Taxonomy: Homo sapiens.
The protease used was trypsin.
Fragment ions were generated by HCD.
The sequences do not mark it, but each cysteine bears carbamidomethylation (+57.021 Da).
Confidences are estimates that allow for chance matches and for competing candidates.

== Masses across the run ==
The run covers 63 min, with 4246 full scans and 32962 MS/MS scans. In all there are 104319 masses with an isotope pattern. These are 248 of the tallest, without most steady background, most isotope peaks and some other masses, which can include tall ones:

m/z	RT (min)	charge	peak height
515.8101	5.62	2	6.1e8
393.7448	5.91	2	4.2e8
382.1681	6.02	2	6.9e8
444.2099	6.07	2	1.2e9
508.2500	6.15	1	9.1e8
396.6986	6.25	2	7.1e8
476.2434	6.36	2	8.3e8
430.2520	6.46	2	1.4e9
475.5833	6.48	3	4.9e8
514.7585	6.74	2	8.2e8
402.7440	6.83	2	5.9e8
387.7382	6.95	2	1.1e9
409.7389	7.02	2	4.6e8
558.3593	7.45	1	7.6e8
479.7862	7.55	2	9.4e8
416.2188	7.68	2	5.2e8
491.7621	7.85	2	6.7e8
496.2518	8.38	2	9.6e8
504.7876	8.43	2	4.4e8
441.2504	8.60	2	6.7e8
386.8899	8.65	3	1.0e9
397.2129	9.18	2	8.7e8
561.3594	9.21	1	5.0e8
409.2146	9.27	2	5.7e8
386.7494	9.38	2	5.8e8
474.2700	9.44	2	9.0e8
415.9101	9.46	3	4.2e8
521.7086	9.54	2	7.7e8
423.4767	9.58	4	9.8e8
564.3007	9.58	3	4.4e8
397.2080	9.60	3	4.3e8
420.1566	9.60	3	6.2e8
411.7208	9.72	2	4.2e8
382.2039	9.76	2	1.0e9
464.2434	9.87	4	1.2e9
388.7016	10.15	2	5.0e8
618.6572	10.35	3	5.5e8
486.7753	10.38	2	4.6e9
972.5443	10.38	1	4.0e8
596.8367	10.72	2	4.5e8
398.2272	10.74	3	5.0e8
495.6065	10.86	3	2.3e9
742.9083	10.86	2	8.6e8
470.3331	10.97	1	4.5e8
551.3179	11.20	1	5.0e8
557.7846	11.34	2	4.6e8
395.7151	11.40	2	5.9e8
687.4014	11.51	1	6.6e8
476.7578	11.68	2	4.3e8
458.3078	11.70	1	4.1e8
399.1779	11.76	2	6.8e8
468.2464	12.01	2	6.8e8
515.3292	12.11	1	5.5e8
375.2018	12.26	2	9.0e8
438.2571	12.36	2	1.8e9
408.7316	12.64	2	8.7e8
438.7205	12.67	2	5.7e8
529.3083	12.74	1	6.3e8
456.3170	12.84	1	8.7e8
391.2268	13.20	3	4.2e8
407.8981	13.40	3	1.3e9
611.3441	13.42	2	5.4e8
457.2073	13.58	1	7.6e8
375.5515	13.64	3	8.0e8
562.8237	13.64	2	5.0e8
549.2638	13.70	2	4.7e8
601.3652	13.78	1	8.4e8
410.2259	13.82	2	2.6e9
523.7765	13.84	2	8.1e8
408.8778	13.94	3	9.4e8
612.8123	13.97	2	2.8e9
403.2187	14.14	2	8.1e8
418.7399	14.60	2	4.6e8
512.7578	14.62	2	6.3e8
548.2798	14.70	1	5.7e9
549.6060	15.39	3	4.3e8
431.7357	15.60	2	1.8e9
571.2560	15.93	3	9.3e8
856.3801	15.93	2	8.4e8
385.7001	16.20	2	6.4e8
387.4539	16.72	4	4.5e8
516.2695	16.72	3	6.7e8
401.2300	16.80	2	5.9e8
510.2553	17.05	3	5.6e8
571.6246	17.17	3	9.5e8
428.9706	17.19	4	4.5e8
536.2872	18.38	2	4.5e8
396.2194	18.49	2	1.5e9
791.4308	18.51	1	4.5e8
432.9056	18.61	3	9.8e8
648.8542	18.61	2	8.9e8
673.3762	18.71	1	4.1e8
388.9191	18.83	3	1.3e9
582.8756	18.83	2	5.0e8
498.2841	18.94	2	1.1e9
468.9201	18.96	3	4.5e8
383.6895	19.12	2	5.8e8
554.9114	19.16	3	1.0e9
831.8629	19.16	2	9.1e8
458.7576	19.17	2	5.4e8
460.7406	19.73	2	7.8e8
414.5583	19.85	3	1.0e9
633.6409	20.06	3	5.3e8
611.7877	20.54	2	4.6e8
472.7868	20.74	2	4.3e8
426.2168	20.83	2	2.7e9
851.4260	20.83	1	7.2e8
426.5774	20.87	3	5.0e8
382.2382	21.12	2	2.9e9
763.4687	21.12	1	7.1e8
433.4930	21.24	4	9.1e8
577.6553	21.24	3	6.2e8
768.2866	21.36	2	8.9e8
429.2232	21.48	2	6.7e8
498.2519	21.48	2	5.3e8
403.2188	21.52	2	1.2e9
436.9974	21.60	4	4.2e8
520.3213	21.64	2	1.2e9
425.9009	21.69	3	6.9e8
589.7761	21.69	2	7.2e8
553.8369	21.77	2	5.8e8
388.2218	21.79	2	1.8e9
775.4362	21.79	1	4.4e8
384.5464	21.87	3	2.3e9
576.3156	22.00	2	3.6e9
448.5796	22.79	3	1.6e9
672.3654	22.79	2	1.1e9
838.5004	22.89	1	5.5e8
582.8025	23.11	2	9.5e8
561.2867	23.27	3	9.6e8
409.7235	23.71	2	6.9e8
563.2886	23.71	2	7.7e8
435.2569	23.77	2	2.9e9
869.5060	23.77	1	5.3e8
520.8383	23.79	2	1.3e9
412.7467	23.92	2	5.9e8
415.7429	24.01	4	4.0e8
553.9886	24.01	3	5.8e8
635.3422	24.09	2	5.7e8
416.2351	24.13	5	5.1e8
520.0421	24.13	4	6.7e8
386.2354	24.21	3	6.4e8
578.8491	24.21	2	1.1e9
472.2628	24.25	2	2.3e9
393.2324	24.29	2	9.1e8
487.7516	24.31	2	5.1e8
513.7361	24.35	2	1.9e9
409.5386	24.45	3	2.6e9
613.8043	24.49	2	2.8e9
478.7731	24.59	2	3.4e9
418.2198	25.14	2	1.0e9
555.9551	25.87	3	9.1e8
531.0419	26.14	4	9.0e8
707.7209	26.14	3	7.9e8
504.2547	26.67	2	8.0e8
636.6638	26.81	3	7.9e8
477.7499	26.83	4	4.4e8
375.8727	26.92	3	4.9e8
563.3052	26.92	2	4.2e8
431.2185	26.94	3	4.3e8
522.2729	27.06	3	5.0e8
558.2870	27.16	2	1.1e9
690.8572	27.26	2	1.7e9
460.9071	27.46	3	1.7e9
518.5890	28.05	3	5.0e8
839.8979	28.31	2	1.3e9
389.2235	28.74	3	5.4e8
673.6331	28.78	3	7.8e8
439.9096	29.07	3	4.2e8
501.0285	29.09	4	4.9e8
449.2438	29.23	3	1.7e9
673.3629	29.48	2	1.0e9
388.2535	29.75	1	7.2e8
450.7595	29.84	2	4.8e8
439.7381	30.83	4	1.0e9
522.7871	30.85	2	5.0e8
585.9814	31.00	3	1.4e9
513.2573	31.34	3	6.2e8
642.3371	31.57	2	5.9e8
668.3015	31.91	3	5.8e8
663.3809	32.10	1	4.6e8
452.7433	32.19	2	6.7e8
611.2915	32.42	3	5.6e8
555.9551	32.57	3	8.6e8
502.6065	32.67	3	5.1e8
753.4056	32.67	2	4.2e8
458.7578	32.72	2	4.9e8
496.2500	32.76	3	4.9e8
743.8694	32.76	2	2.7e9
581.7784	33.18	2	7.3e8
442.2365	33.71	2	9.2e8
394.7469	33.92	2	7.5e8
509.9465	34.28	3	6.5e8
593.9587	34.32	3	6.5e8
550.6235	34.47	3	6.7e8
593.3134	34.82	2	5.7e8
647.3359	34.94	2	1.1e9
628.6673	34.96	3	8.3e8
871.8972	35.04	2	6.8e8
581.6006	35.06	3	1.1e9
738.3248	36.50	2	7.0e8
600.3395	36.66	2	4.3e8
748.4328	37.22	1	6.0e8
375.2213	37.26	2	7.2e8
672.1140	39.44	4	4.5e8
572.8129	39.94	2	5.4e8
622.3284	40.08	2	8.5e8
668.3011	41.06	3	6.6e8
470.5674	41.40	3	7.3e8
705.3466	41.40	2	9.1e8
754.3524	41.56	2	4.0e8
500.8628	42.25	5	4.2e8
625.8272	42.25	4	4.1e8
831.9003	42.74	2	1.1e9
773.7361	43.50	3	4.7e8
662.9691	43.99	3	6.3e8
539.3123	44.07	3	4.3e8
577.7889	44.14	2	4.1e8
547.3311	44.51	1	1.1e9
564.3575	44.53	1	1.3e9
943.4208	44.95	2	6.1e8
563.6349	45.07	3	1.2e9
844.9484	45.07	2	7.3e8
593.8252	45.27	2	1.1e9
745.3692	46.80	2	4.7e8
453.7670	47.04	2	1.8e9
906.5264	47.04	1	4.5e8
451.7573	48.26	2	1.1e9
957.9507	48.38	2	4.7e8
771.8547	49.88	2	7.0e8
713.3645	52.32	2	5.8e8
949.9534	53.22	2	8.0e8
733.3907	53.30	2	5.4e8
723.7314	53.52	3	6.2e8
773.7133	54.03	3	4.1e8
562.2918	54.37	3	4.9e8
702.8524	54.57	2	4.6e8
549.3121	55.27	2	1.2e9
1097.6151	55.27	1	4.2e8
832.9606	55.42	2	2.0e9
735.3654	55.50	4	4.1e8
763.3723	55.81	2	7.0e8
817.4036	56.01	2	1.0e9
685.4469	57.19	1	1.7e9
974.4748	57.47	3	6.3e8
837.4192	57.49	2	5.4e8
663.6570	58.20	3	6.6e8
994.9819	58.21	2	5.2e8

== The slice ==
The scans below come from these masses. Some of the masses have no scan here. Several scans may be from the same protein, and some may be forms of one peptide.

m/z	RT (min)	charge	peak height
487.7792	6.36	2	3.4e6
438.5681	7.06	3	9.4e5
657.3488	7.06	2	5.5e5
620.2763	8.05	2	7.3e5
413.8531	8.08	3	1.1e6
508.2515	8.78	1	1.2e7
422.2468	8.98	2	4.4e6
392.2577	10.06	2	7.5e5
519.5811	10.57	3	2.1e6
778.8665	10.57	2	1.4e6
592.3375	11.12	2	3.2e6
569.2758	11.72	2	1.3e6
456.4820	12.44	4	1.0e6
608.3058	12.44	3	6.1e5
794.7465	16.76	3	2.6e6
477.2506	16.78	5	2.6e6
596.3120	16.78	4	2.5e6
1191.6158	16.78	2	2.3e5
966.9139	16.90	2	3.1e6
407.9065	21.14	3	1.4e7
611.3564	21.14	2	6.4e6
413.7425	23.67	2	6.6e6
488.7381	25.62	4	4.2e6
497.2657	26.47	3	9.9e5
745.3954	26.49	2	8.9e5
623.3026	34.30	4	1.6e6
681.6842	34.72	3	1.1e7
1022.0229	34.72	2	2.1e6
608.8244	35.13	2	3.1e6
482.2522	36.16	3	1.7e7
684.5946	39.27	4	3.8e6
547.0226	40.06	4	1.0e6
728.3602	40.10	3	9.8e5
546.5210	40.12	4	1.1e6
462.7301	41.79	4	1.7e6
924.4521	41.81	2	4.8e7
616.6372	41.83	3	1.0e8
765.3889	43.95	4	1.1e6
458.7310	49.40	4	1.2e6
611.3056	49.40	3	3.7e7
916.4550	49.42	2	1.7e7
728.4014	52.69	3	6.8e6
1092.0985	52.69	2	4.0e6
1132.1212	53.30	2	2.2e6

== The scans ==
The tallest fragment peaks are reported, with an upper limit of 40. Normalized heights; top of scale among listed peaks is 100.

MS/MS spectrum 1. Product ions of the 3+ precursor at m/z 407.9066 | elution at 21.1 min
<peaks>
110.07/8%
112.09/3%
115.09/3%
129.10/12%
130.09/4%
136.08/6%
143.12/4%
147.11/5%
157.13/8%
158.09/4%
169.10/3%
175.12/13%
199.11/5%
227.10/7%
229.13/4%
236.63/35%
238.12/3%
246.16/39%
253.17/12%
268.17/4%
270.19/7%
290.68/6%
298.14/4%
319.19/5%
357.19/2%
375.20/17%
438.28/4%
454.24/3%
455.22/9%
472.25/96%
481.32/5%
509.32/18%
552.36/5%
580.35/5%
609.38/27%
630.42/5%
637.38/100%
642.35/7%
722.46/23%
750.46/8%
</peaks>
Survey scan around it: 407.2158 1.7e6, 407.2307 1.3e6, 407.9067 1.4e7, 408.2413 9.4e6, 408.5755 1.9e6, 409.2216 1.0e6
Candidate: LRPAAAGLPEAR
Conf.: high, 99%
Protein: ATP-binding cassette sub-family B member 10, mitochondrial (ABCB10, Q9NRK6)
Fragment ions: 175.12 (y1), 246.16 (y2), 375.20 (y3), 472.25 (y4), 236.63 (y4++), 642.35 (y6), 270.19 (b2), 438.28 (b4), 509.32 (b5), 580.35 (b6), 290.68 (b6++), 637.38 (b7), 319.19 (b7++), 750.46 (b8), 158.09 (y1-NH3), 229.13 (y2-NH3), 357.19 (y3-H2O), 454.24 (y4-H2O), 455.22 (y4-NH3), 253.17 (b2-NH3), 481.32 (a5), 552.36 (a6), 609.38 (a7), 722.46 (a8), 169.10 (internal-PA), 199.11 (internal-PE-CO), 227.10 (internal-PE), 268.17 (internal-GLP), 298.14 (internal-PEA), 112.09 (immonium R-NH3)

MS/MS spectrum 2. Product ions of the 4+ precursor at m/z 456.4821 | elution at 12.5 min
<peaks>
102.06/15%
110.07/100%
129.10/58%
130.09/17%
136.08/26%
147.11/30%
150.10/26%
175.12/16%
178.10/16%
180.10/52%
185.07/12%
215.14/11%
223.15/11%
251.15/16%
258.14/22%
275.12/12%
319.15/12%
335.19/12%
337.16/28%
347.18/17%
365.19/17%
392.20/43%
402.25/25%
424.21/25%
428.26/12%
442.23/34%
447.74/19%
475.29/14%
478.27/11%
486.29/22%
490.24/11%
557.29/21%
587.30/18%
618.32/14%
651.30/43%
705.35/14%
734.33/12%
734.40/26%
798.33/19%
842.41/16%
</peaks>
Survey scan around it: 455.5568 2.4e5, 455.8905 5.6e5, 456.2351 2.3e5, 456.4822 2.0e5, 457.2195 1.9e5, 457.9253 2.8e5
Candidate: HLNLSAAHHHSSEGLGR
Conf.: high, 99%
Protein: F-box/LRR-repeat protein 18 (FBXL18, Q96ME1)
Fragment ions: 175.12 (y1), 402.25 (y4), 618.32 (y6), 705.35 (y7), 842.41 (y8), 490.24 (y9++), 251.15 (b2), 365.19 (b3), 478.27 (b4), 347.18 (b3-H2O), 223.15 (a2), 102.06 (immonium E), 110.07 (immonium H)

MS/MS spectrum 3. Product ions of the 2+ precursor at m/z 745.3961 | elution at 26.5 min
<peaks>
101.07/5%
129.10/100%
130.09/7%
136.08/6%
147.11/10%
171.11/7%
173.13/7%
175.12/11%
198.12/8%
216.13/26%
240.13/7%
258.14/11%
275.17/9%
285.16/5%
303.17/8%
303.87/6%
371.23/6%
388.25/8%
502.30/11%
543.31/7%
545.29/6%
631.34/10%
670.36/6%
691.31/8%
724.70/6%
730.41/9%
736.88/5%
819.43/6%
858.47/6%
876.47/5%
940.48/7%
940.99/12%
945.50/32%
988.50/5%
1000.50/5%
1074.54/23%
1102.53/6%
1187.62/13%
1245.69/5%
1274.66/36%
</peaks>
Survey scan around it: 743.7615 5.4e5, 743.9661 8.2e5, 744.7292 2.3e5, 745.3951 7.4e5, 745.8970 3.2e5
Candidate: SKSLESQVENLQK
Conf.: high, 99%
Protein: Nucleoprotein TPR (TPR, P12270)
Fragment ions: 147.11 (y1), 275.17 (y2), 388.25 (y3), 502.30 (y4), 631.34 (y5), 730.41 (y6), 858.47 (y7), 945.50 (y8), 1074.54 (y9), 1187.62 (y10), 1274.66 (y11), 216.13 (b2), 303.17 (b3), 545.29 (b5), 988.50 (b9), 1102.53 (b10), 129.10 (y1-H2O), 130.09 (y1-NH3), 258.14 (y2-NH3), 371.23 (y3-NH3), 198.12 (b2-H2O), 285.16 (b3-H2O), 736.88 (prec-NH3++), 101.07 (immonium Q)

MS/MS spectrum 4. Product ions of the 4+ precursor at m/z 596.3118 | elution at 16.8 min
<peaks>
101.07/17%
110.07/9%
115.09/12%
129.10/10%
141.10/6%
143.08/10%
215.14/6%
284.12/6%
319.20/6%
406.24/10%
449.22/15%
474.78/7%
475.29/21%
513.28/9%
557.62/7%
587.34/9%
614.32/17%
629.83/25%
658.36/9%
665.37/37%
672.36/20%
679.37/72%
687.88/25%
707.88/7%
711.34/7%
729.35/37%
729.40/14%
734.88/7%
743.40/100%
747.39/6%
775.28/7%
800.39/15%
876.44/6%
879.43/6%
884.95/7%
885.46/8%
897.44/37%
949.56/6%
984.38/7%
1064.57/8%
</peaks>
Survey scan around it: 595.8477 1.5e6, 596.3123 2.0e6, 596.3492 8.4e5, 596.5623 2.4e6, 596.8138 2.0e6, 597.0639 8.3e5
Candidate: AAGSTRQPIRGYVQPADTGHTAK
Conf.: fairly high, 90%
Protein: Supervillin (SVIL, O95425)
Fragment ions: 319.20 (y3), 513.28 (y5), 614.32 (y6), 729.35 (y7), 800.39 (y8), 897.44 (y9), 449.22 (y9++), 747.39 (y21+++), 143.08 (b2), 629.83 (b12++), 679.37 (b13++), 743.40 (b14++), 884.95 (b17++), 129.10 (y1-H2O), 711.34 (y7-H2O), 879.43 (y9-H2O), 734.88 (b14-NH3++), 876.44 (b17-NH3++), 115.09 (a2), 284.12 (internal-PAD), 101.07 (immonium Q), 110.07 (immonium H), 885.46 (b17++ 13C)

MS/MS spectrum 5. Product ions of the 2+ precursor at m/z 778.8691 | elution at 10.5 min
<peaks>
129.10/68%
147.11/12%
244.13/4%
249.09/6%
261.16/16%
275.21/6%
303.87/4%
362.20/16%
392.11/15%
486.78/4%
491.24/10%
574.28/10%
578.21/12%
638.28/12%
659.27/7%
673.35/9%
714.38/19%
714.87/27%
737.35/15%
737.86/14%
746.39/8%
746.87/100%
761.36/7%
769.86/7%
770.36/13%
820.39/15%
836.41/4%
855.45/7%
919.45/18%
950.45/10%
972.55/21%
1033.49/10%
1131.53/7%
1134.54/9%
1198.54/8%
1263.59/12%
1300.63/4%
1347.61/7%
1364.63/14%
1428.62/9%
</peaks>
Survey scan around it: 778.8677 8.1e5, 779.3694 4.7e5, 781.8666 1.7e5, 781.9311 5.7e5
Candidate: KTETM(ox)NVVM(ox)ETNK
Conf.: high, 99%
Protein: Nucleoprotein TPR (TPR, P12270)
Fragment ions: 147.11 (y1), 261.16 (y2), 362.20 (y3), 491.24 (y4), 638.28 (y5), 737.35 (y6), 836.41 (y7), 950.45 (y8), 1198.54 (y10), 1428.62 (y12), 820.39 (b7), 919.45 (b8), 129.10 (y1-H2O), 244.13 (y2-NH3), 574.28 (y5-CH4SO), 673.35 (y6-CH4SO), 1033.49 (y9-CH4SO), 1134.54 (y10-CH4SO), 1263.59 (y11-CH4SO), 1364.63 (y12-CH4SO), 855.45 (b8-CH4SO), 1131.53 (b10-CH4SO), 746.87 (prec-CH4SO++), 769.86 (prec-H2O++), 770.36 (prec-NH3++)

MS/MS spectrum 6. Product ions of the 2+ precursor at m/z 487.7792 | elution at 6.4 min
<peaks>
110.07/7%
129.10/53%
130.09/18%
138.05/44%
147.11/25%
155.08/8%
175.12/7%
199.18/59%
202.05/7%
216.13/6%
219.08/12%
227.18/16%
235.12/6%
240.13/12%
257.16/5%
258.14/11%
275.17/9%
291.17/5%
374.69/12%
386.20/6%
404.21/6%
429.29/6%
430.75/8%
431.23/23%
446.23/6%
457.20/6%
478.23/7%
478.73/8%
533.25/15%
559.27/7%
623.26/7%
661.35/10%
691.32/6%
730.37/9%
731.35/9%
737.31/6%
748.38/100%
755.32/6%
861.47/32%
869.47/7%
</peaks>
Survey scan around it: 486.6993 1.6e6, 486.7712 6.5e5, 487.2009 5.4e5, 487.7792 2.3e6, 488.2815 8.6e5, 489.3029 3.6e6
Candidate: ILSKEEQK
Conf.: high, 99%
Protein: Mitochondrial inner membrane m-AAA protease component paraplegin (SPG7, Q9UQ90)
Fragment ions: 147.11 (y1), 275.17 (y2), 404.21 (y3), 533.25 (y4), 661.35 (y5), 748.38 (y6), 374.69 (y6++), 861.47 (y7), 431.23 (y7++), 227.18 (b2), 129.10 (y1-H2O), 130.09 (y1-NH3), 257.16 (y2-H2O), 258.14 (y2-NH3), 386.20 (y3-H2O), 730.37 (y6-H2O), 731.35 (y6-NH3), 199.18 (a2), 216.13 (internal-SK)

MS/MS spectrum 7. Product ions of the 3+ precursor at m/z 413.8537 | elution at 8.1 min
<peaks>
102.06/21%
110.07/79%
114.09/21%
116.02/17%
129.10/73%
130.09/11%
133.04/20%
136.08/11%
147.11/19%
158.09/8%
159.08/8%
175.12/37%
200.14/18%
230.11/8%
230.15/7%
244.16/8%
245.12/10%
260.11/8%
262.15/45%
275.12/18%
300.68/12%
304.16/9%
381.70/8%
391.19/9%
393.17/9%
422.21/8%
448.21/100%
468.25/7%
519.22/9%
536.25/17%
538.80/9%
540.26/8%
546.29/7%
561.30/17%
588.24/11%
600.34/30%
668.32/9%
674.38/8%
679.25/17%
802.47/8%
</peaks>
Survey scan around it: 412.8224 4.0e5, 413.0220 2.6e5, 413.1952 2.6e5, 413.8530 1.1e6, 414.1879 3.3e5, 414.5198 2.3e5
Candidate: KM(ox)ENCLGESR
Conf.: high, 99%
Protein: LIM domain and actin-binding protein 1 (LIMA1, Q9UHB6)
Fragment ions: 175.12 (y1), 262.15 (y2), 391.19 (y3), 448.21 (y4), 561.30 (y5), 519.22 (b4), 260.11 (b4++), 679.25 (b5), 158.09 (y1-NH3), 245.12 (y2-NH3), 102.06 (immonium E), 133.04 (immonium C(cam))

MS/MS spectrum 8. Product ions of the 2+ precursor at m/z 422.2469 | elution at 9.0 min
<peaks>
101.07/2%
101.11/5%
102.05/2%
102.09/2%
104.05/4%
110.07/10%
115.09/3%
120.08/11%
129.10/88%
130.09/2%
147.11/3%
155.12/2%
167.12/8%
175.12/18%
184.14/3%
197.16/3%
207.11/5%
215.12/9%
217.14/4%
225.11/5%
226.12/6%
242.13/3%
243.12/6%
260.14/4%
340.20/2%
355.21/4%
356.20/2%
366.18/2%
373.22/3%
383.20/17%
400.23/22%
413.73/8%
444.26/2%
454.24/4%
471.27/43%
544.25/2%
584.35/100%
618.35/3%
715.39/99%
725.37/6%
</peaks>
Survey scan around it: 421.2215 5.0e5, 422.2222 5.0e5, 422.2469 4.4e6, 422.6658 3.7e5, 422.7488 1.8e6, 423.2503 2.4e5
Candidate: KMIAPQR
Conf.: high, 99%
Protein: Mitochondrial inner membrane m-AAA protease component paraplegin (SPG7, Q9UQ90)
Fragment ions: 175.12 (y1), 400.23 (y3), 471.27 (y4), 584.35 (y5), 715.39 (y6), 260.14 (b2), 373.22 (b3), 444.26 (b4), 383.20 (y3-NH3), 454.24 (y4-NH3), 242.13 (b2-H2O), 243.12 (b2-NH3), 355.21 (b3-H2O), 356.20 (b3-NH3), 101.11 (a1), 413.73 (prec-NH3++), 226.12 (internal-PQ), 101.07 (immonium Q), 104.05 (immonium M)

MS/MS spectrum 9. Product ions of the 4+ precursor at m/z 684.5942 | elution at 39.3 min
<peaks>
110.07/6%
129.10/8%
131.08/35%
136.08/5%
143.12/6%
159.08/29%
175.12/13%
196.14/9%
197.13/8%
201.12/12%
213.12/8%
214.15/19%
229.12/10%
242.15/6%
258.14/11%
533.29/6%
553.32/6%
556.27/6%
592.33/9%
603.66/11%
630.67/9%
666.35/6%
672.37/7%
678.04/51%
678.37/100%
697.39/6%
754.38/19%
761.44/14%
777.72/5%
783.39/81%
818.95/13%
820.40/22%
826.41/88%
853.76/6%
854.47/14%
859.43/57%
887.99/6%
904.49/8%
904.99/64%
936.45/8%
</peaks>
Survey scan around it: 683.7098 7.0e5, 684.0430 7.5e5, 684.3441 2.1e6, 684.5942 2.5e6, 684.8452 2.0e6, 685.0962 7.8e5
Candidate: SAVESGQADDERVREYYLLHLQR with an M+1 precursor
Conf.: fairly high, 90%
Protein: Immunoglobulin-binding protein 1 (IGBP1, P78318)
Fragment ions: 175.12 (y1), 553.32 (y4), 887.99 (y13++), 592.33 (y13+++), 630.67 (y14+++), 754.38 (y18+++), 783.39 (y19+++), 826.41 (y20+++), 859.43 (y21+++), 159.08 (b2), 258.14 (b3), 131.08 (a2), 201.12 (internal-VE-CO), 214.15 (internal-LQ-CO), 229.12 (internal-VE), 242.15 (internal-LQ), 110.07 (immonium H), 136.08 (immonium Y)

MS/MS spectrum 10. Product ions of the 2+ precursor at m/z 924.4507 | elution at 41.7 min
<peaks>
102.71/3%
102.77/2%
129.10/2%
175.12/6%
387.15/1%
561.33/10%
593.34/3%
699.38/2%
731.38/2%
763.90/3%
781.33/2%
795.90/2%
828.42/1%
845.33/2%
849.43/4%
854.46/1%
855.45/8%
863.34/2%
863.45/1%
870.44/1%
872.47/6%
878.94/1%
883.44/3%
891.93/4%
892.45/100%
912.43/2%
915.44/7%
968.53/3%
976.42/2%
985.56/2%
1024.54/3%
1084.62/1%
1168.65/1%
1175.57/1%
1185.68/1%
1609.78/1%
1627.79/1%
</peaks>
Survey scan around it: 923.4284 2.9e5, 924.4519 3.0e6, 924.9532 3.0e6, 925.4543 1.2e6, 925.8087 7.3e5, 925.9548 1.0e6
Candidate: GAEEM(ox)ETVIPVDVMRR
Conf.: high, 99%
Protein: Parkinson disease protein 7 (PARK7, Q99497)
Fragment ions: 175.12 (y1), 561.33 (y4), 872.47 (y7), 985.56 (y8), 1084.62 (y9), 1185.68 (y10), 593.34 (y10++), 731.38 (y12++), 795.90 (y13++), 387.15 (b4), 863.34 (b8), 976.42 (b9), 854.46 (y7-H2O), 855.45 (y7-NH3), 968.53 (y8-NH3), 1168.65 (y10-NH3), 699.38 (y12-CH4SO++), 763.90 (y13-CH4SO++), 845.33 (b8-H2O), 912.43 (b9-CH4SO), 1609.78 (b15-CH4SO), 892.45 (prec-CH4SO++), 915.44 (prec-H2O++)

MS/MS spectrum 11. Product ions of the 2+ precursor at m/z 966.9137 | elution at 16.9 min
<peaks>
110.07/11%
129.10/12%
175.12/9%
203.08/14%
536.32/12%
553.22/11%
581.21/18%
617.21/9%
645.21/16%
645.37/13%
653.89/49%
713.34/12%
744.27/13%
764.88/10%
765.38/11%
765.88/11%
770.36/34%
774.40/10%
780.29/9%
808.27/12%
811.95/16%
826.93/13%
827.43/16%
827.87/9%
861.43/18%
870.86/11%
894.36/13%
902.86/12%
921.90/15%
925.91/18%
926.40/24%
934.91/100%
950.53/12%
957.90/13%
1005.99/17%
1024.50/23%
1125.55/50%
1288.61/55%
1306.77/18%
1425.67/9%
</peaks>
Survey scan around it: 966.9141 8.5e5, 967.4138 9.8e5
Candidate: M(ox)MN(deam)GGHYTYSENRVEK
Conf.: low, 50%
Alternative assignments: MM(ox)N(deam)GGHYTYSENRVEK (low, 50%)
Localization is not certain.
Protein: Parkinson disease protein 7 (PARK7, Q99497)
Fragment ions, assuming the first: 645.37 (y5), 774.40 (y6), 1024.50 (y8), 1125.55 (y9), 1288.61 (y10), 1425.67 (y11), 713.34 (y11++), 770.36 (y13++), 827.87 (y14++), 645.21 (b6), 808.27 (b7), 129.10 (y1-H2O), 581.21 (b6-CH4SO), 744.27 (b7-CH4SO), 617.21 (a6), 934.91 (prec-CH4SO++), 957.90 (prec-H2O++), 110.07 (immonium H)

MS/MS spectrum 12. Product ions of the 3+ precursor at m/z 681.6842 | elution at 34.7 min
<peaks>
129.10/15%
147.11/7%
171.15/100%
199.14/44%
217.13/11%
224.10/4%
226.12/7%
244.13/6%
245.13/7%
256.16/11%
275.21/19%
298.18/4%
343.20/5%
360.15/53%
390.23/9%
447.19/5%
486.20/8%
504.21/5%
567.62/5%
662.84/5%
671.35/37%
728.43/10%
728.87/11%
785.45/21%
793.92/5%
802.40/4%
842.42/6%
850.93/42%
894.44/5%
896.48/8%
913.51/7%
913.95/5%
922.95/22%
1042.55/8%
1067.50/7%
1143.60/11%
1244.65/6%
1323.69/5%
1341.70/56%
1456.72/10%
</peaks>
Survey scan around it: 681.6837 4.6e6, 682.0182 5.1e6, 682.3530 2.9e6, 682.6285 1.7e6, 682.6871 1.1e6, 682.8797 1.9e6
Candidate: VVGSPFDPTTEQGPQIDKK
Conf.: high, 99%
Protein: Retinal dehydrogenase 2 (ALDH1A2, O94788)
Fragment ions: 147.11 (y1), 275.21 (y2), 390.23 (y3), 728.43 (y6), 785.45 (y7), 913.51 (y8), 1042.55 (y9), 1143.60 (y10), 1244.65 (y11), 1341.70 (y12), 671.35 (y12++), 1456.72 (y13), 728.87 (y13++), 802.40 (y14++), 850.93 (y15++), 894.44 (y16++), 922.95 (y17++), 199.14 (b2), 256.16 (b3), 343.20 (b4), 129.10 (y1-H2O), 896.48 (y8-NH3), 1323.69 (y12-H2O), 662.84 (y12-NH3++), 842.42 (y15-NH3++), 913.95 (y17-H2O++), 171.15 (a2), 217.13 (internal-PF-CO), 226.12 (internal-PQ), 244.13 (internal-DK), 245.13 (internal-PF), 360.15 (internal-PFD), 447.19 (internal-SPFD)

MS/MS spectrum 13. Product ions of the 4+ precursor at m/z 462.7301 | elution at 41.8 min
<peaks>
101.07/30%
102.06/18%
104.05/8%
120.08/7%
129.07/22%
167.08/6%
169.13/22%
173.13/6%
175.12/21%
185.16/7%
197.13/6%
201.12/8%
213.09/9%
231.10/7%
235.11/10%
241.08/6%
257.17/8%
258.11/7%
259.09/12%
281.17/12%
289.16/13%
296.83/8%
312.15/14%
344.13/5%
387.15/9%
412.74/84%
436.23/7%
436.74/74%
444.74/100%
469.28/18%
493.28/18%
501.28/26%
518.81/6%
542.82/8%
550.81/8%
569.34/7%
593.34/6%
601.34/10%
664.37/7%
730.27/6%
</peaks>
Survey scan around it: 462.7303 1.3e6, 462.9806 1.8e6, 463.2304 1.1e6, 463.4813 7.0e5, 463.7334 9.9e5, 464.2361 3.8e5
Candidate: GAEEMETVIPVDVM(ox)RR
Conf.: fairly high, 90%
Alternative assignments: GAEEM(ox)ETVIPVDVMRR (very low, 5%)
Localization is not certain.
Protein: Parkinson disease protein 7 (PARK7, Q99497)
Fragment ions, assuming the first: 175.12 (y1), 289.16 (y4++), 444.74 (y7++), 296.83 (y7+++), 501.28 (y8++), 550.81 (y9++), 601.34 (y10++), 129.07 (b2), 258.11 (b3), 387.15 (b4), 257.17 (y4-CH4SO++), 412.74 (y7-CH4SO++), 436.23 (y7-NH3++), 469.28 (y8-CH4SO++), 518.81 (y9-CH4SO++), 569.34 (y10-CH4SO++), 730.27 (b7-H2O), 101.07 (a2), 169.13 (internal-PV-CO), 173.13 (internal-TV-CO), 197.13 (internal-PV), 201.12 (internal-TV), 213.09 (internal-ET-H2O), 231.10 (internal-ET), 241.08 (internal-EE-H2O), 259.09 (internal-EE), 312.15 (internal-PVD), 102.06 (immonium E), 104.05 (immonium M)

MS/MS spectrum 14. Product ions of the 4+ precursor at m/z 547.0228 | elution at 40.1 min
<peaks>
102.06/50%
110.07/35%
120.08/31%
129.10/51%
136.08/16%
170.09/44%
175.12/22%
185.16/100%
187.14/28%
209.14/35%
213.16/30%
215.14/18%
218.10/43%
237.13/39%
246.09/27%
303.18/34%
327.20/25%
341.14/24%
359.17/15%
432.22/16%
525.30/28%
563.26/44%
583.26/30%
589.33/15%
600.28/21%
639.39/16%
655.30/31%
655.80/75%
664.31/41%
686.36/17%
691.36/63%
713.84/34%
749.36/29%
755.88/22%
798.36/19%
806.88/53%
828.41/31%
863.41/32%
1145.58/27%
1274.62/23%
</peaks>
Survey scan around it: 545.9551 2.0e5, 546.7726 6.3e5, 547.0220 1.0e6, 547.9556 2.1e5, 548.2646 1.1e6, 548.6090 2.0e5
Candidate: LVNMLDAVQENQHKMEQR with an M+2 precursor
Conf.: high, 99%
Protein: Caveolae-associated protein 2 (CAVIN2, O95810)
Fragment ions: 175.12 (y1), 303.18 (y2), 432.22 (y3), 563.26 (y4), 691.36 (y5), 828.41 (y6), 600.28 (y9++), 664.31 (y10++), 713.84 (y11++), 749.36 (y12++), 806.88 (y13++), 863.41 (y14++), 213.16 (b2), 327.20 (b3), 655.30 (y10-H2O++), 655.80 (y10-NH3++), 798.36 (y13-NH3++), 185.16 (a2), 218.10 (internal-NM-CO), 246.09 (internal-NM), 359.17 (internal-NML), 102.06 (immonium E), 110.07 (immonium H)

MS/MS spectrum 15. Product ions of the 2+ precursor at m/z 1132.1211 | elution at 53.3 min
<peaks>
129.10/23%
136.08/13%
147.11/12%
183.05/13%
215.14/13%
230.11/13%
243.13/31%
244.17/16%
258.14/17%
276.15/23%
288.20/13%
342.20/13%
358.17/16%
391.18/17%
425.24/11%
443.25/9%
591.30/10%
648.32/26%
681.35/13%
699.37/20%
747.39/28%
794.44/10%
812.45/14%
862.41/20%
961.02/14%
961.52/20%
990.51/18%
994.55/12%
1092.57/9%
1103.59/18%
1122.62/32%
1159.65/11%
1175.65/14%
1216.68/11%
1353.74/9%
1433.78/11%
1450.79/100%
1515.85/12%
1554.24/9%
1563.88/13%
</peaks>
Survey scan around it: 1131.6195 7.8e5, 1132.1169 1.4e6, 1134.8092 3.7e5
Candidate: ELVTQQLPHLLKDVGSLDEK with an M+1 precursor
Conf.: high, 99%
Protein: Protein S100-A13 (S100A13, Q99584)
Fragment ions: 147.11 (y1), 276.15 (y2), 391.18 (y3), 591.30 (y5), 648.32 (y6), 747.39 (y7), 862.41 (y8), 990.51 (y9), 1103.59 (y10), 1216.68 (y11), 1353.74 (y12), 1450.79 (y13), 1563.88 (y14), 961.02 (y17++), 243.13 (b2), 342.20 (b3), 443.25 (b4), 699.37 (b6), 812.45 (b7), 1159.65 (b10), 1515.85 (b13), 129.10 (y1-H2O), 258.14 (y2-H2O), 425.24 (b4-H2O), 681.35 (b6-H2O), 794.44 (b7-H2O), 215.14 (a2), 1122.62 (prec-H2O++), 230.11 (internal-TQ), 358.17 (internal-TQQ), 961.52 (y17++ 13C)

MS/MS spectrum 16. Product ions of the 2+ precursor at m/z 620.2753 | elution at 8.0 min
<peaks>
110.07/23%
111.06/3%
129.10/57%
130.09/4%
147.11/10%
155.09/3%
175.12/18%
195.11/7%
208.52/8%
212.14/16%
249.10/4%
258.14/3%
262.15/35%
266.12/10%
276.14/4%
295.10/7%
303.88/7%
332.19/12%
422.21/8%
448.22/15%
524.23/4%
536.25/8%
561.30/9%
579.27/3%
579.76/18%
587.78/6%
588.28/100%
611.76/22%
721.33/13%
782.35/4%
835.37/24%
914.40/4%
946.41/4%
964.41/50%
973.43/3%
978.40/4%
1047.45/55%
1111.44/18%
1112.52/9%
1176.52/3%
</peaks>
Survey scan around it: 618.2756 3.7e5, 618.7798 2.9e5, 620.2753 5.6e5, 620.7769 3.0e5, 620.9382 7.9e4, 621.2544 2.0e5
The same neutral mass as scan 7, at another charge and at about the same time. Shared peaks include scan 7's y1, y2, y4 and y5.
Candidate: KM(ox)ENCLGESR
Conf.: high, 99%
Protein: LIM domain and actin-binding protein 1 (LIMA1, Q9UHB6)
Fragment ions: 175.12 (y1), 262.15 (y2), 448.22 (y4), 561.30 (y5), 721.33 (y6), 835.37 (y7), 964.41 (y8), 1111.44 (y9), 276.14 (b2), 978.40 (b8), 946.41 (y8-H2O), 1047.45 (y9-CH4SO), 212.14 (b2-CH4SO), 914.40 (b8-CH4SO), 588.28 (prec-CH4SO++), 611.76 (prec-NH3++)

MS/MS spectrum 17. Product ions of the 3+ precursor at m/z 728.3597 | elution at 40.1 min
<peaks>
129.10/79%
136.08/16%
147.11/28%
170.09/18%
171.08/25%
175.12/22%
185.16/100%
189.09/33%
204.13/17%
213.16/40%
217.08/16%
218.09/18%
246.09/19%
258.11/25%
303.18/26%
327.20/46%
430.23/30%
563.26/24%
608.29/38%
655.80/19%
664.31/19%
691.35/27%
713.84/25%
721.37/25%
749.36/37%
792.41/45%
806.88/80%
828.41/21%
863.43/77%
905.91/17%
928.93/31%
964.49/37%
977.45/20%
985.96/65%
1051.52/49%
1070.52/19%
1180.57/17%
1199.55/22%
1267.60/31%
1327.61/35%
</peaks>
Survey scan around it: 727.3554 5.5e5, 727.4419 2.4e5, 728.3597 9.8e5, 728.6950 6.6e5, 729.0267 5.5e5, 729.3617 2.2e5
Candidate: LVNMLDAVQENQHKMEQR
Conf.: high, 99%
Protein: Caveolae-associated protein 2 (CAVIN2, O95810)
Fragment ions: 175.12 (y1), 303.18 (y2), 563.26 (y4), 691.35 (y5), 828.41 (y6), 1070.52 (y8), 1199.55 (y9), 1327.61 (y10), 664.31 (y10++), 713.84 (y11++), 749.36 (y12++), 806.88 (y13++), 863.43 (y14++), 928.93 (y15++), 985.96 (y16++), 213.16 (b2), 327.20 (b3), 655.80 (y10-NH3++), 977.45 (y16-NH3++), 185.16 (a2), 218.09 (internal-NM-CO), 246.09 (internal-NM), 258.11 (internal-QE)

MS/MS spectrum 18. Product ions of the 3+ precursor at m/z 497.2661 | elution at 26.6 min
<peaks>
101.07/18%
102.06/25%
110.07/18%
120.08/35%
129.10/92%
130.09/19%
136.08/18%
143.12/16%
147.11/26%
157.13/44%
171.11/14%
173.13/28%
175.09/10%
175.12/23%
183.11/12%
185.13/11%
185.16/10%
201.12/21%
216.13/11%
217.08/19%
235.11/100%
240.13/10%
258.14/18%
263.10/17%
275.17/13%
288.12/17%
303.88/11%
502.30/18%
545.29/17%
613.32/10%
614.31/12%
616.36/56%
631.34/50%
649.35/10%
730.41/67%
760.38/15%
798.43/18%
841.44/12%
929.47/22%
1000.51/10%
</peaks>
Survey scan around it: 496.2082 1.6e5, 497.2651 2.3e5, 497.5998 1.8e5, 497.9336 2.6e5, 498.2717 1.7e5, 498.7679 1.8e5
Same neutral mass as scan 3, in a different charge state and at about the same time. The peaks in common include that scan's b2, b5, y1, y2, y4, y5 and y6.
Candidate: SKSLESQVENLQK
Conf.: high, 99%
Protein: Nucleoprotein TPR (TPR, P12270)
Fragment ions: 147.11 (y1), 275.17 (y2), 502.30 (y4), 631.34 (y5), 730.41 (y6), 216.13 (b2), 545.29 (b5), 760.38 (b7), 129.10 (y1-H2O), 130.09 (y1-NH3), 258.14 (y2-NH3), 613.32 (y5-H2O), 614.31 (b6-H2O), 841.44 (b8-H2O), 101.07 (immonium Q), 102.06 (immonium E)

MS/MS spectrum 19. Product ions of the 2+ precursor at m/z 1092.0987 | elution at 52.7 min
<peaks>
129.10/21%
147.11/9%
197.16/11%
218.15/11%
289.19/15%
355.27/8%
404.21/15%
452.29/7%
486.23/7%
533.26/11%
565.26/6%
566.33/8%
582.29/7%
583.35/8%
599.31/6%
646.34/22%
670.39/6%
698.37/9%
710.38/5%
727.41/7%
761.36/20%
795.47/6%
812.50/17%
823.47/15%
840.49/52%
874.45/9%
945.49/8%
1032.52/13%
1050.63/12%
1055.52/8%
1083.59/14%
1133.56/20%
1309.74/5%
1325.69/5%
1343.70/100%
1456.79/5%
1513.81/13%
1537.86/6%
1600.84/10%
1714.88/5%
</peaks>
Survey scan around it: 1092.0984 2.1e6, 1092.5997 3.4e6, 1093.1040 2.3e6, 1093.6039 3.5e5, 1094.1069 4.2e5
Candidate: KILNNSGLPITSAIDLEDAAK
Conf.: high, 99%
Protein: Succinate--CoA ligase [GDP-forming] subunit beta, mitochondrial (SUCLG2, Q96I99)
Fragment ions: 147.11 (y1), 218.15 (y2), 289.19 (y3), 404.21 (y4), 533.26 (y5), 646.34 (y6), 761.36 (y7), 874.45 (y8), 945.49 (y9), 1032.52 (y10), 1133.56 (y11), 1343.70 (y13), 1456.79 (y14), 1513.81 (y15), 1600.84 (y16), 1714.88 (y17), 355.27 (b3), 583.35 (b5), 670.39 (b6), 727.41 (b7), 840.49 (b8), 1050.63 (b10), 1309.74 (b13), 1537.86 (b15), 129.10 (y1-H2O), 1325.69 (y13-H2O), 452.29 (b4-NH3), 566.33 (b5-NH3), 710.38 (b7-NH3), 823.47 (b8-NH3), 812.50 (a8), 1083.59 (prec-NH3++)

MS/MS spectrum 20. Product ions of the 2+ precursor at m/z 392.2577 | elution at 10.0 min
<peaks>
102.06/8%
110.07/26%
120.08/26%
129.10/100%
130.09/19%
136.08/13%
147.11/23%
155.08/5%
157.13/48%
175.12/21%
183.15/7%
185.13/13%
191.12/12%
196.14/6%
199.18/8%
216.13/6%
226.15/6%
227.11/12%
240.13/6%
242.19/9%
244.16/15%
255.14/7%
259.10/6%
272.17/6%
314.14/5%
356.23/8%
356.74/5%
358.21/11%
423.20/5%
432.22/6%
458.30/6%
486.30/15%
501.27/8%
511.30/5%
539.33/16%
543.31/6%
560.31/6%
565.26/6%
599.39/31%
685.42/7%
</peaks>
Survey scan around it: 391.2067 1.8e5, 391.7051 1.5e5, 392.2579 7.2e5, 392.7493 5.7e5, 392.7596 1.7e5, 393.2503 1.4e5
Candidate: ALLKNPK
Conf.: high, 99%
Protein: ATP-binding cassette sub-family B member 10, mitochondrial (ABCB10, Q9NRK6)
Fragment ions: 147.11 (y1), 244.16 (y2), 358.21 (y3), 486.30 (y4), 599.39 (y5), 356.74 (y6++), 185.13 (b2), 129.10 (y1-H2O), 130.09 (y1-NH3), 226.15 (y2-H2O), 157.13 (a2), 356.23 (internal-LKN)

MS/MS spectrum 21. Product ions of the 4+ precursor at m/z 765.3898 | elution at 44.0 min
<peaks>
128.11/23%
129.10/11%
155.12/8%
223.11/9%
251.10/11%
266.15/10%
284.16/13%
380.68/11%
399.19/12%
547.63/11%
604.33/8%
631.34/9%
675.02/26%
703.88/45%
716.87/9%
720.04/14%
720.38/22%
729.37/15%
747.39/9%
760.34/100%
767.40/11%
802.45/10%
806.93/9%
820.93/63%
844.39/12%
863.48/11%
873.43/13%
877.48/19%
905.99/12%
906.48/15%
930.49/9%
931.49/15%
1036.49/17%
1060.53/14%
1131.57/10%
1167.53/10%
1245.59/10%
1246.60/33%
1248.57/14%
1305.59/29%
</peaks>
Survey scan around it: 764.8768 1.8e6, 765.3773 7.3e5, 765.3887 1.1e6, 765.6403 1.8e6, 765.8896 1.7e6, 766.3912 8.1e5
Candidate: unknown

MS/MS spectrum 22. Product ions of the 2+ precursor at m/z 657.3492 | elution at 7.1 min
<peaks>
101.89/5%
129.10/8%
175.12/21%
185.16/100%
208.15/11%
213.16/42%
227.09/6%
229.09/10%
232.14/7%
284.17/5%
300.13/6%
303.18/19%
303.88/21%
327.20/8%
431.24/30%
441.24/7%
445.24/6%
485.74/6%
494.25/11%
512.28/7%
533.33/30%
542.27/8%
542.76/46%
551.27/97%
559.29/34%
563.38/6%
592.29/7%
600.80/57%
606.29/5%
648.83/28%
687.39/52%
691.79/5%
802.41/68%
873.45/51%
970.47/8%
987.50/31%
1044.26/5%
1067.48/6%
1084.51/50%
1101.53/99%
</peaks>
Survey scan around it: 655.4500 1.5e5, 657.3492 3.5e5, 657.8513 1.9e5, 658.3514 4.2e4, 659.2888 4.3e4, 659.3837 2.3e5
Candidate: LVNNADKQQAGR
Conf.: high, 99%
Protein: Transmembrane and coiled-coil domain protein 3 (TMCC3, Q9ULS5)
Fragment ions: 175.12 (y1), 232.14 (y2), 303.18 (y3), 431.24 (y4), 559.29 (y5), 687.39 (y6), 802.41 (y7), 873.45 (y8), 987.50 (y9), 494.25 (y9++), 1101.53 (y10), 551.27 (y10++), 600.80 (y11++), 213.16 (b2), 327.20 (b3), 441.24 (b4), 512.28 (b5), 542.27 (y5-NH3), 970.47 (y9-NH3), 485.74 (y9-NH3++), 1084.51 (y10-NH3), 542.76 (y10-NH3++), 592.29 (y11-NH3++), 185.16 (a2), 648.83 (prec-NH3++), 229.09 (internal-NN), 300.13 (internal-NNA)

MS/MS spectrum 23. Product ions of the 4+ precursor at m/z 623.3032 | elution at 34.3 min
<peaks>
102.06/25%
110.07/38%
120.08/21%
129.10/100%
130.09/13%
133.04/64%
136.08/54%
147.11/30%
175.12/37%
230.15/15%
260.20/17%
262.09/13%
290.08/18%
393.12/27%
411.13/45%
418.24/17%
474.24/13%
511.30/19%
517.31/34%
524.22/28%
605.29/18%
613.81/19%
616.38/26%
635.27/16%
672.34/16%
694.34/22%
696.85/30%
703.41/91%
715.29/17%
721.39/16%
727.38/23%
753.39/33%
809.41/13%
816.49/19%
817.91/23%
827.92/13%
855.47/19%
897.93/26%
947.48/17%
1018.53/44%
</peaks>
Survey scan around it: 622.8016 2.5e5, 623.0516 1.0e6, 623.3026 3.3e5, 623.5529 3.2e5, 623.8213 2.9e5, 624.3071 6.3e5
Candidate: TKEYTACELM(ox)NIYKTDNHLK with an M+2 precursor
Conf.: high, 99%
Protein: Phenylalanine--tRNA ligase beta subunit (FARSB, Q9NSD9)
Fragment ions: 147.11 (y1), 260.20 (y2), 511.30 (y4), 727.38 (y6), 855.47 (y7), 1018.53 (y8), 696.85 (y11++), 753.39 (y12++), 817.91 (y13++), 897.93 (y14++), 230.15 (b2), 694.34 (b6), 129.10 (y1-H2O), 130.09 (y1-NH3), 721.39 (y12-CH4SO++), 809.41 (y13-NH3++), 605.29 (b5-H2O), 102.06 (immonium E), 110.07 (immonium H), 133.04 (immonium C(cam)), 136.08 (immonium Y)

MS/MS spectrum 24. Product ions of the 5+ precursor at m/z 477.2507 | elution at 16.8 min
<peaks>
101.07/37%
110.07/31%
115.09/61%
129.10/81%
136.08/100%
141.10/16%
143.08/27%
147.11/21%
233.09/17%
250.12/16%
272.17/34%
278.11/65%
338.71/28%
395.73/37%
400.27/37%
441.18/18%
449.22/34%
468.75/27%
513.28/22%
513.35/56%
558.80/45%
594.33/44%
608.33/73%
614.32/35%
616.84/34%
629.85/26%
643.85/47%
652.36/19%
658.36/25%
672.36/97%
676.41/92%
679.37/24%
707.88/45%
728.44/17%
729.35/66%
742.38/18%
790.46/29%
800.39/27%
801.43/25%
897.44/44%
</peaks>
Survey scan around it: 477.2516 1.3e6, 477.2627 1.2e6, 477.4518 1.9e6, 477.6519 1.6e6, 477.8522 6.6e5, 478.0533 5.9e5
Same neutral mass as scan 4, at another charge and at about the same time. Recurring here: scan 4's b2, b13++, y5, y6, y7, y8, y9 and y9++.
Candidate: AAGSTRQPIRGYVQPADTGHTAK
Conf.: fairly high, 90%
Protein: Supervillin (SVIL, O95425)
Fragment ions: 147.11 (y1), 513.28 (y5), 614.32 (y6), 729.35 (y7), 800.39 (y8), 897.44 (y9), 449.22 (y9++), 143.08 (b2), 679.37 (b13++), 129.10 (y1-H2O), 115.09 (a2), 101.07 (immonium Q), 110.07 (immonium H), 136.08 (immonium Y)
Likely interfering peptide: YNYLKPR [z=2] - 272.17 (y2), 278.11 (b2), 400.27 (y3), 441.18 (b3), 513.35 (y4), 676.41 (y5), 790.46 (y6)

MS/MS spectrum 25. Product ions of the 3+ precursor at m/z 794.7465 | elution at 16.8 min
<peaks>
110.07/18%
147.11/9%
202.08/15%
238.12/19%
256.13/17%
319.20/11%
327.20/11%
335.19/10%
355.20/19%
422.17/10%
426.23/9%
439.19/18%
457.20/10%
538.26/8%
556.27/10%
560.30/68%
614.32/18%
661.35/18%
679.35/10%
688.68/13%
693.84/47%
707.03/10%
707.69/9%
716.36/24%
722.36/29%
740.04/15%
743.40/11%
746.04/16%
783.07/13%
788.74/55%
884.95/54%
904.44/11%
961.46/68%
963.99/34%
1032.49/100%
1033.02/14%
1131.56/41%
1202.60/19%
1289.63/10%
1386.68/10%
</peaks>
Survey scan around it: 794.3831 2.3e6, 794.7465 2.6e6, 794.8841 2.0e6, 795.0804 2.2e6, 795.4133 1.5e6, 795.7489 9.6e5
The same neutral mass as scan 4, in a different charge state and at about the same time. Recurring here: scan 4's b14++, b17++, y3 and y6.
Candidate: AAGSTRQPIRGYVQPADTGHTAK
Conf.: low, 60%
Alternative assignments: something else (low, 40%)
Protein: Supervillin (SVIL, O95425), if the peptide is right
Fragment ions: 147.11 (y1), 319.20 (y3), 614.32 (y6), 743.40 (b14++), 884.95 (b17++), 963.99 (b19++), 788.74 (prec-H2O+++), 110.07 (immonium H)
Likely interfering peptide: SNPSAVAGNETPGASTK [z=2] - 202.08 (b2), 335.19 (y3), 457.20 (b5), 556.27 (b6), 560.30 (y6), 661.35 (y7), 904.44 (y9), 961.46 (y10), 1032.49 (y11), 1131.56 (y12), 1202.60 (y13), 1289.63 (y14), 1386.68 (y15)

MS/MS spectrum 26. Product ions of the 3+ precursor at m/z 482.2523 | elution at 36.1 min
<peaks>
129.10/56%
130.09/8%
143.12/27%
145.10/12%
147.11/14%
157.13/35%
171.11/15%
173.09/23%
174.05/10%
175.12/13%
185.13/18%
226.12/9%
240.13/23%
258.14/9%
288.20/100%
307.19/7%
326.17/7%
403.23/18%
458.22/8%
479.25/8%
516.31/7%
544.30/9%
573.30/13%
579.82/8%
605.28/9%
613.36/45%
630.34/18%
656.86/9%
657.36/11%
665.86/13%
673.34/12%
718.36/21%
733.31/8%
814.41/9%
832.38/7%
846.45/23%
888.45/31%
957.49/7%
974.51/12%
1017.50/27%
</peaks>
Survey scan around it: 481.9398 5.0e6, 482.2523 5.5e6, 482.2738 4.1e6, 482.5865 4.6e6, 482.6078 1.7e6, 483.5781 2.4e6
Candidate: IWTSNGKTEPSPK
Conf.: medium, 65%
Alternative assignments: something else (very low, 35%)
Protein: Lysine-specific histone demethylase 2 (KDM1B, Q8NB78), if the peptide is right
Fragment ions: 147.11 (y1), 957.49 (y9), 479.25 (y9++), 573.30 (y11++), 888.45 (b8), 1017.50 (b9), 129.10 (y1-H2O), 130.09 (y1-NH3)
Likely interfering peptide: LATALQKLEEAEK [z=3] - 185.13 (b2), 605.28 (y5), 718.36 (y6), 846.45 (y7), 974.51 (y8)

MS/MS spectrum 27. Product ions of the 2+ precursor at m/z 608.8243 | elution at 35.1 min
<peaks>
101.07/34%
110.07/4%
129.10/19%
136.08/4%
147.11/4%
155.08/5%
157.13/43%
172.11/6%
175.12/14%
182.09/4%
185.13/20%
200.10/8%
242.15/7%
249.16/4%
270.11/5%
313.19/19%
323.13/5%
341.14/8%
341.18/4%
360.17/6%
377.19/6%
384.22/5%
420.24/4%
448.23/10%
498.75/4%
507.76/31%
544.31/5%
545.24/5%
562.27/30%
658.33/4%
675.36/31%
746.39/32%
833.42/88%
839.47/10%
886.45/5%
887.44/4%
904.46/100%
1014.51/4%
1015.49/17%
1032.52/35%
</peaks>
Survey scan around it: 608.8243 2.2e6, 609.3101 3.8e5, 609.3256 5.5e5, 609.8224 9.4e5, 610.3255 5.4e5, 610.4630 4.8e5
Candidate: not identified

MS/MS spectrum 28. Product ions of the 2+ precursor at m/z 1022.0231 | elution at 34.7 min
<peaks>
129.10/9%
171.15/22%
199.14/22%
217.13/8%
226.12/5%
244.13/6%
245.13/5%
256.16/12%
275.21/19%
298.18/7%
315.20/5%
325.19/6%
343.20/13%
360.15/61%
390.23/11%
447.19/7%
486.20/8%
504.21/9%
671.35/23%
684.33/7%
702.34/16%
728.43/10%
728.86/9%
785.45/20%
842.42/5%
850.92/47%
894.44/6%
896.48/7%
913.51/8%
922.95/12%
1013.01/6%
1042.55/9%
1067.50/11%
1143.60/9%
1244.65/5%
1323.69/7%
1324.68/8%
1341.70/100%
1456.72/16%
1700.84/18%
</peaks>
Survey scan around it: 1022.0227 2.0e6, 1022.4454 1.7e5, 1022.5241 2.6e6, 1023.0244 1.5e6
Same neutral mass as scan 12, in a different charge state and at about the same time. Recurring here: that scan's y11, y12, y12++, y13, y13++, y15++, y16++ and y17++.
Candidate: VVGSPFDPTTEQGPQIDKK
Conf.: high, 99%
Protein: Retinal dehydrogenase 2 (ALDH1A2, O94788)
Fragment ions: 275.21 (y2), 390.23 (y3), 728.43 (y6), 785.45 (y7), 913.51 (y8), 1042.55 (y9), 1143.60 (y10), 1244.65 (y11), 1341.70 (y12), 671.35 (y12++), 1456.72 (y13), 728.86 (y13++), 1700.84 (y15), 850.92 (y15++), 894.44 (y16++), 922.95 (y17++), 199.14 (b2), 256.16 (b3), 343.20 (b4), 702.34 (b7), 129.10 (y1-H2O), 896.48 (y8-NH3), 1323.69 (y12-H2O), 1324.68 (y12-NH3), 842.42 (y15-NH3++), 325.19 (b4-H2O), 684.33 (b7-H2O), 171.15 (a2), 315.20 (a4), 1013.01 (prec-H2O++), 217.13 (internal-PF-CO), 226.12 (internal-PQ), 244.13 (internal-DK), 245.13 (internal-PF), 360.15 (internal-PFD), 447.19 (internal-SPFD)

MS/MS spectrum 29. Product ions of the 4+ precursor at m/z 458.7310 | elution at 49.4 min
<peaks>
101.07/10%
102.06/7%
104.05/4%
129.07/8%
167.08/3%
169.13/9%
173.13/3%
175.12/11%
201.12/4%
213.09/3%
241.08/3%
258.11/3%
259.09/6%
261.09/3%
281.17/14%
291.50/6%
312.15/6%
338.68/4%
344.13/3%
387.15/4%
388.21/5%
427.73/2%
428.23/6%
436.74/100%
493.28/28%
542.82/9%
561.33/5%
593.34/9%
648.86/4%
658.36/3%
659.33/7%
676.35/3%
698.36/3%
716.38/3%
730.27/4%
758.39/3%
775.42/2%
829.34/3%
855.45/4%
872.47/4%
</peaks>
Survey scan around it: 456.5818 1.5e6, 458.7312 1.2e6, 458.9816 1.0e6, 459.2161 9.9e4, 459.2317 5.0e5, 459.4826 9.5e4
Compared with scan 10, the neutral mass is about 15.99 Da lighter. The peaks in common include scan 10's b4, y1, y4, y7 and y10++.
Candidate: GAEEMETVIPVDVMRR
Conf.: high, 99%
Protein: Parkinson disease protein 7 (PARK7, Q99497)
Fragment ions: 175.12 (y1), 561.33 (y4), 281.17 (y4++), 676.35 (y5), 338.68 (y5++), 775.42 (y6), 388.21 (y6++), 872.47 (y7), 436.74 (y7++), 291.50 (y7+++), 493.28 (y8++), 542.82 (y9++), 593.34 (y10++), 129.07 (b2), 258.11 (b3), 387.15 (b4), 659.33 (y5-NH3), 758.39 (y6-NH3), 855.45 (y7-NH3), 427.73 (y7-H2O++), 428.23 (y7-NH3++), 648.86 (y11-H2O++), 730.27 (b7-H2O), 829.34 (b8-H2O), 101.07 (a2), 173.13 (internal-TV-CO), 201.12 (internal-TV), 241.08 (internal-EE-H2O), 259.09 (internal-EE), 261.09 (internal-EM), 312.15 (internal-PVD), 698.36 (internal-PVDVMR), 102.06 (immonium E), 104.05 (immonium M)

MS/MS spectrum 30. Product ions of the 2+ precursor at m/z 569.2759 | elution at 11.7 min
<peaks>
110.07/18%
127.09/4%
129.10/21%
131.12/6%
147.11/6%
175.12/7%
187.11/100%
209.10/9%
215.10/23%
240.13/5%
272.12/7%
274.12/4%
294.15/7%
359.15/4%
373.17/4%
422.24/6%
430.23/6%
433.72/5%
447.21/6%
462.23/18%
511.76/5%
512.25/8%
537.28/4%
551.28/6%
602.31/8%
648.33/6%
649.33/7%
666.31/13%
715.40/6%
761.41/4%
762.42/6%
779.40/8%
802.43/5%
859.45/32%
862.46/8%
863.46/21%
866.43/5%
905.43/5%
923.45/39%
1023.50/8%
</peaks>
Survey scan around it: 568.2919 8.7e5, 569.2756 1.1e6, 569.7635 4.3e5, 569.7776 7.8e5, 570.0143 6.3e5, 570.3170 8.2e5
Candidate: DVGSLDEKM(ox)K
Conf.: high, 99%
Protein: Protein S100-A13 (S100A13, Q99584)
Fragment ions: 147.11 (y1), 294.15 (y2), 422.24 (y3), 551.28 (y4), 666.31 (y5), 779.40 (y6), 866.43 (y7), 433.72 (y7++), 923.45 (y8), 462.23 (y8++), 511.76 (y9++), 215.10 (b2), 272.12 (b3), 359.15 (b4), 129.10 (y1-H2O), 602.31 (y5-CH4SO), 715.40 (y6-CH4SO), 802.43 (y7-CH4SO), 859.45 (y8-CH4SO), 905.43 (y8-H2O), 430.23 (y8-CH4SO++), 187.11 (a2), 537.28 (prec-CH4SO++), 373.17 (internal-DEK)

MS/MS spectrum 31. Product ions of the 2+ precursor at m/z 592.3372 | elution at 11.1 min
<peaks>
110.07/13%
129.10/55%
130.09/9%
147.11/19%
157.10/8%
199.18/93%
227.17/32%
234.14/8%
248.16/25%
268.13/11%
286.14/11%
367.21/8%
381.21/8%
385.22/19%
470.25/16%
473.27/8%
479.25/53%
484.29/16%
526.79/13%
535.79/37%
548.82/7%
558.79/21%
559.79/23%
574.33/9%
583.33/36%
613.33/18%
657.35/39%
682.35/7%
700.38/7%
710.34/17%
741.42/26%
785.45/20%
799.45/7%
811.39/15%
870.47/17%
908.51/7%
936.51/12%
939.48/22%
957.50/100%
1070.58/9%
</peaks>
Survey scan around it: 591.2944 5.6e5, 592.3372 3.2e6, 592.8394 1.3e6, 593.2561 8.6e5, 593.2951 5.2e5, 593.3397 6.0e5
Candidate: LLSEKEVHTK
Conf.: high, 99%
Protein: Nucleoprotein TPR (TPR, P12270)
Fragment ions: 147.11 (y1), 248.16 (y2), 385.22 (y3), 484.29 (y4), 613.33 (y5), 741.42 (y6), 870.47 (y7), 957.50 (y8), 479.25 (y8++), 1070.58 (y9), 535.79 (y9++), 227.17 (b2), 700.38 (b6), 799.45 (b7), 936.51 (b8), 129.10 (y1-H2O), 130.09 (y1-NH3), 367.21 (y3-H2O), 939.48 (y8-H2O), 470.25 (y8-H2O++), 526.79 (y9-H2O++), 199.18 (a2), 908.51 (a8), 583.33 (prec-H2O++), 110.07 (immonium H)

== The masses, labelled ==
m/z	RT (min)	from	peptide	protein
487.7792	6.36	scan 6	ILSKEEQK	SPG7
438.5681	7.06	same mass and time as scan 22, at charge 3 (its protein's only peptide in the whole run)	LVNNADKQQAGR	TMCC3 (rests on one peptide)
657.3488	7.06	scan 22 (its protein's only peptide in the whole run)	LVNNADKQQAGR	TMCC3 (rests on one peptide)
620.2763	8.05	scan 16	KM(ox)ENCLGESR	LIMA1
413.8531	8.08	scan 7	KM(ox)ENCLGESR	LIMA1
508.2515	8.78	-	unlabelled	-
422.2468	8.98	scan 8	KMIAPQR	SPG7
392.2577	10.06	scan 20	ALLKNPK	ABCB10
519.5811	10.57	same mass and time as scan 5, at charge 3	KTETM(ox)NVVM(ox)ETNK	TPR
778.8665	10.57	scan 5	KTETM(ox)NVVM(ox)ETNK	TPR
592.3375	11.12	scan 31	LLSEKEVHTK	TPR
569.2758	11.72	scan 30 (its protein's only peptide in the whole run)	DVGSLDEKM(ox)K	S100A13 (rests on one peptide)
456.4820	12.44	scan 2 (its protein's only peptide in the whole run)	HLNLSAAHHHSSEGLGR	FBXL18 (rests on one peptide)
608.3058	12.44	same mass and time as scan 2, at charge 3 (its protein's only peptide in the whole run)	HLNLSAAHHHSSEGLGR	FBXL18 (rests on one peptide)
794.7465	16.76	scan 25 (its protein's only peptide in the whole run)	AAGSTRQPIRGYVQPADTGHTAK (uncertain)	SVIL, if the peptide is right (rests on one peptide)
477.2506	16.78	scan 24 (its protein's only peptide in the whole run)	AAGSTRQPIRGYVQPADTGHTAK	SVIL (rests on one peptide)
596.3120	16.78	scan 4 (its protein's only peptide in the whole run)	AAGSTRQPIRGYVQPADTGHTAK	SVIL (rests on one peptide)
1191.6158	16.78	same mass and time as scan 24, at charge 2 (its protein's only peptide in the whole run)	AAGSTRQPIRGYVQPADTGHTAK	SVIL (rests on one peptide)
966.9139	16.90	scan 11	M(ox)MN(deam)GGHYTYSENRVEK (site uncertain)	PARK7
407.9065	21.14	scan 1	LRPAAAGLPEAR	ABCB10
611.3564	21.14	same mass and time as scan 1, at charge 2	LRPAAAGLPEAR	ABCB10
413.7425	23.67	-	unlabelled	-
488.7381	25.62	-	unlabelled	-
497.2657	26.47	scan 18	SKSLESQVENLQK	TPR
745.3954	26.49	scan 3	SKSLESQVENLQK	TPR
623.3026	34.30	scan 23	TKEYTACELM(ox)NIYKTDNHLK with an M+2 precursor	FARSB
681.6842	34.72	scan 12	VVGSPFDPTTEQGPQIDKK	ALDH1A2
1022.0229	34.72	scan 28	VVGSPFDPTTEQGPQIDKK	ALDH1A2
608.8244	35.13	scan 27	unlabelled	-
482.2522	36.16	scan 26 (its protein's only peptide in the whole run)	IWTSNGKTEPSPK (uncertain)	KDM1B, if the peptide is right (rests on one peptide)
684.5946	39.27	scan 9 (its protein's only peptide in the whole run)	SAVESGQADDERVREYYLLHLQR with an M+1 precursor	IGBP1 (rests on one peptide)
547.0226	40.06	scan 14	LVNMLDAVQENQHKMEQR with an M+2 precursor	CAVIN2
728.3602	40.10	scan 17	LVNMLDAVQENQHKMEQR	CAVIN2
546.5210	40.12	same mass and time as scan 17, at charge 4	LVNMLDAVQENQHKMEQR	CAVIN2
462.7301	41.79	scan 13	GAEEMETVIPVDVM(ox)RR (site uncertain)	PARK7
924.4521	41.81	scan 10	GAEEM(ox)ETVIPVDVMRR	PARK7
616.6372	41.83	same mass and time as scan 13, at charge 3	GAEEMETVIPVDVM(ox)RR (site uncertain)	PARK7
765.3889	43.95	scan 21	unlabelled	-
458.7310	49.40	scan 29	GAEEMETVIPVDVMRR	PARK7
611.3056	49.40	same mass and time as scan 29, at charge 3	GAEEMETVIPVDVMRR	PARK7
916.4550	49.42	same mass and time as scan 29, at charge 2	GAEEMETVIPVDVMRR	PARK7
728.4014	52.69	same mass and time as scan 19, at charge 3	KILNNSGLPITSAIDLEDAAK	SUCLG2
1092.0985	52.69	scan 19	KILNNSGLPITSAIDLEDAAK	SUCLG2
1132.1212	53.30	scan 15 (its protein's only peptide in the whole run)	ELVTQQLPHLLKDVGSLDEK with an M+1 precursor	S100A13 (rests on one peptide)

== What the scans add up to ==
- Scans 1 and 20: 2 peptides of ATP-binding cassette sub-family B member 10, mitochondrial (ABCB10, Q9NRK6). These scans cover residues 147-158 and 647-653 of its 738 residues.
- Scans 3, 5, 18 and 31: 3 peptides of Nucleoprotein TPR (TPR, P12270). These scans cover residues 1265-1277, 1357-1366 and 1490-1502 of its 2363 residues.
- Scans 6 and 8: 2 peptides of Mitochondrial inner membrane m-AAA protease component paraplegin (SPG7, Q9UQ90). These scans cover residues 562-569 and 756-762 of its 795 residues.
- Scans 10, 11, 13 and 29: 2 peptides of Parkinson disease protein 7 (PARK7, Q99497). These scans cover residues 13-28 and 133-148 of its 189 residues.
- Scans 15 and 30: 2 peptides of Protein S100-A13 (S100A13, Q99584). These scans cover residues 40-61 of its 98 residues.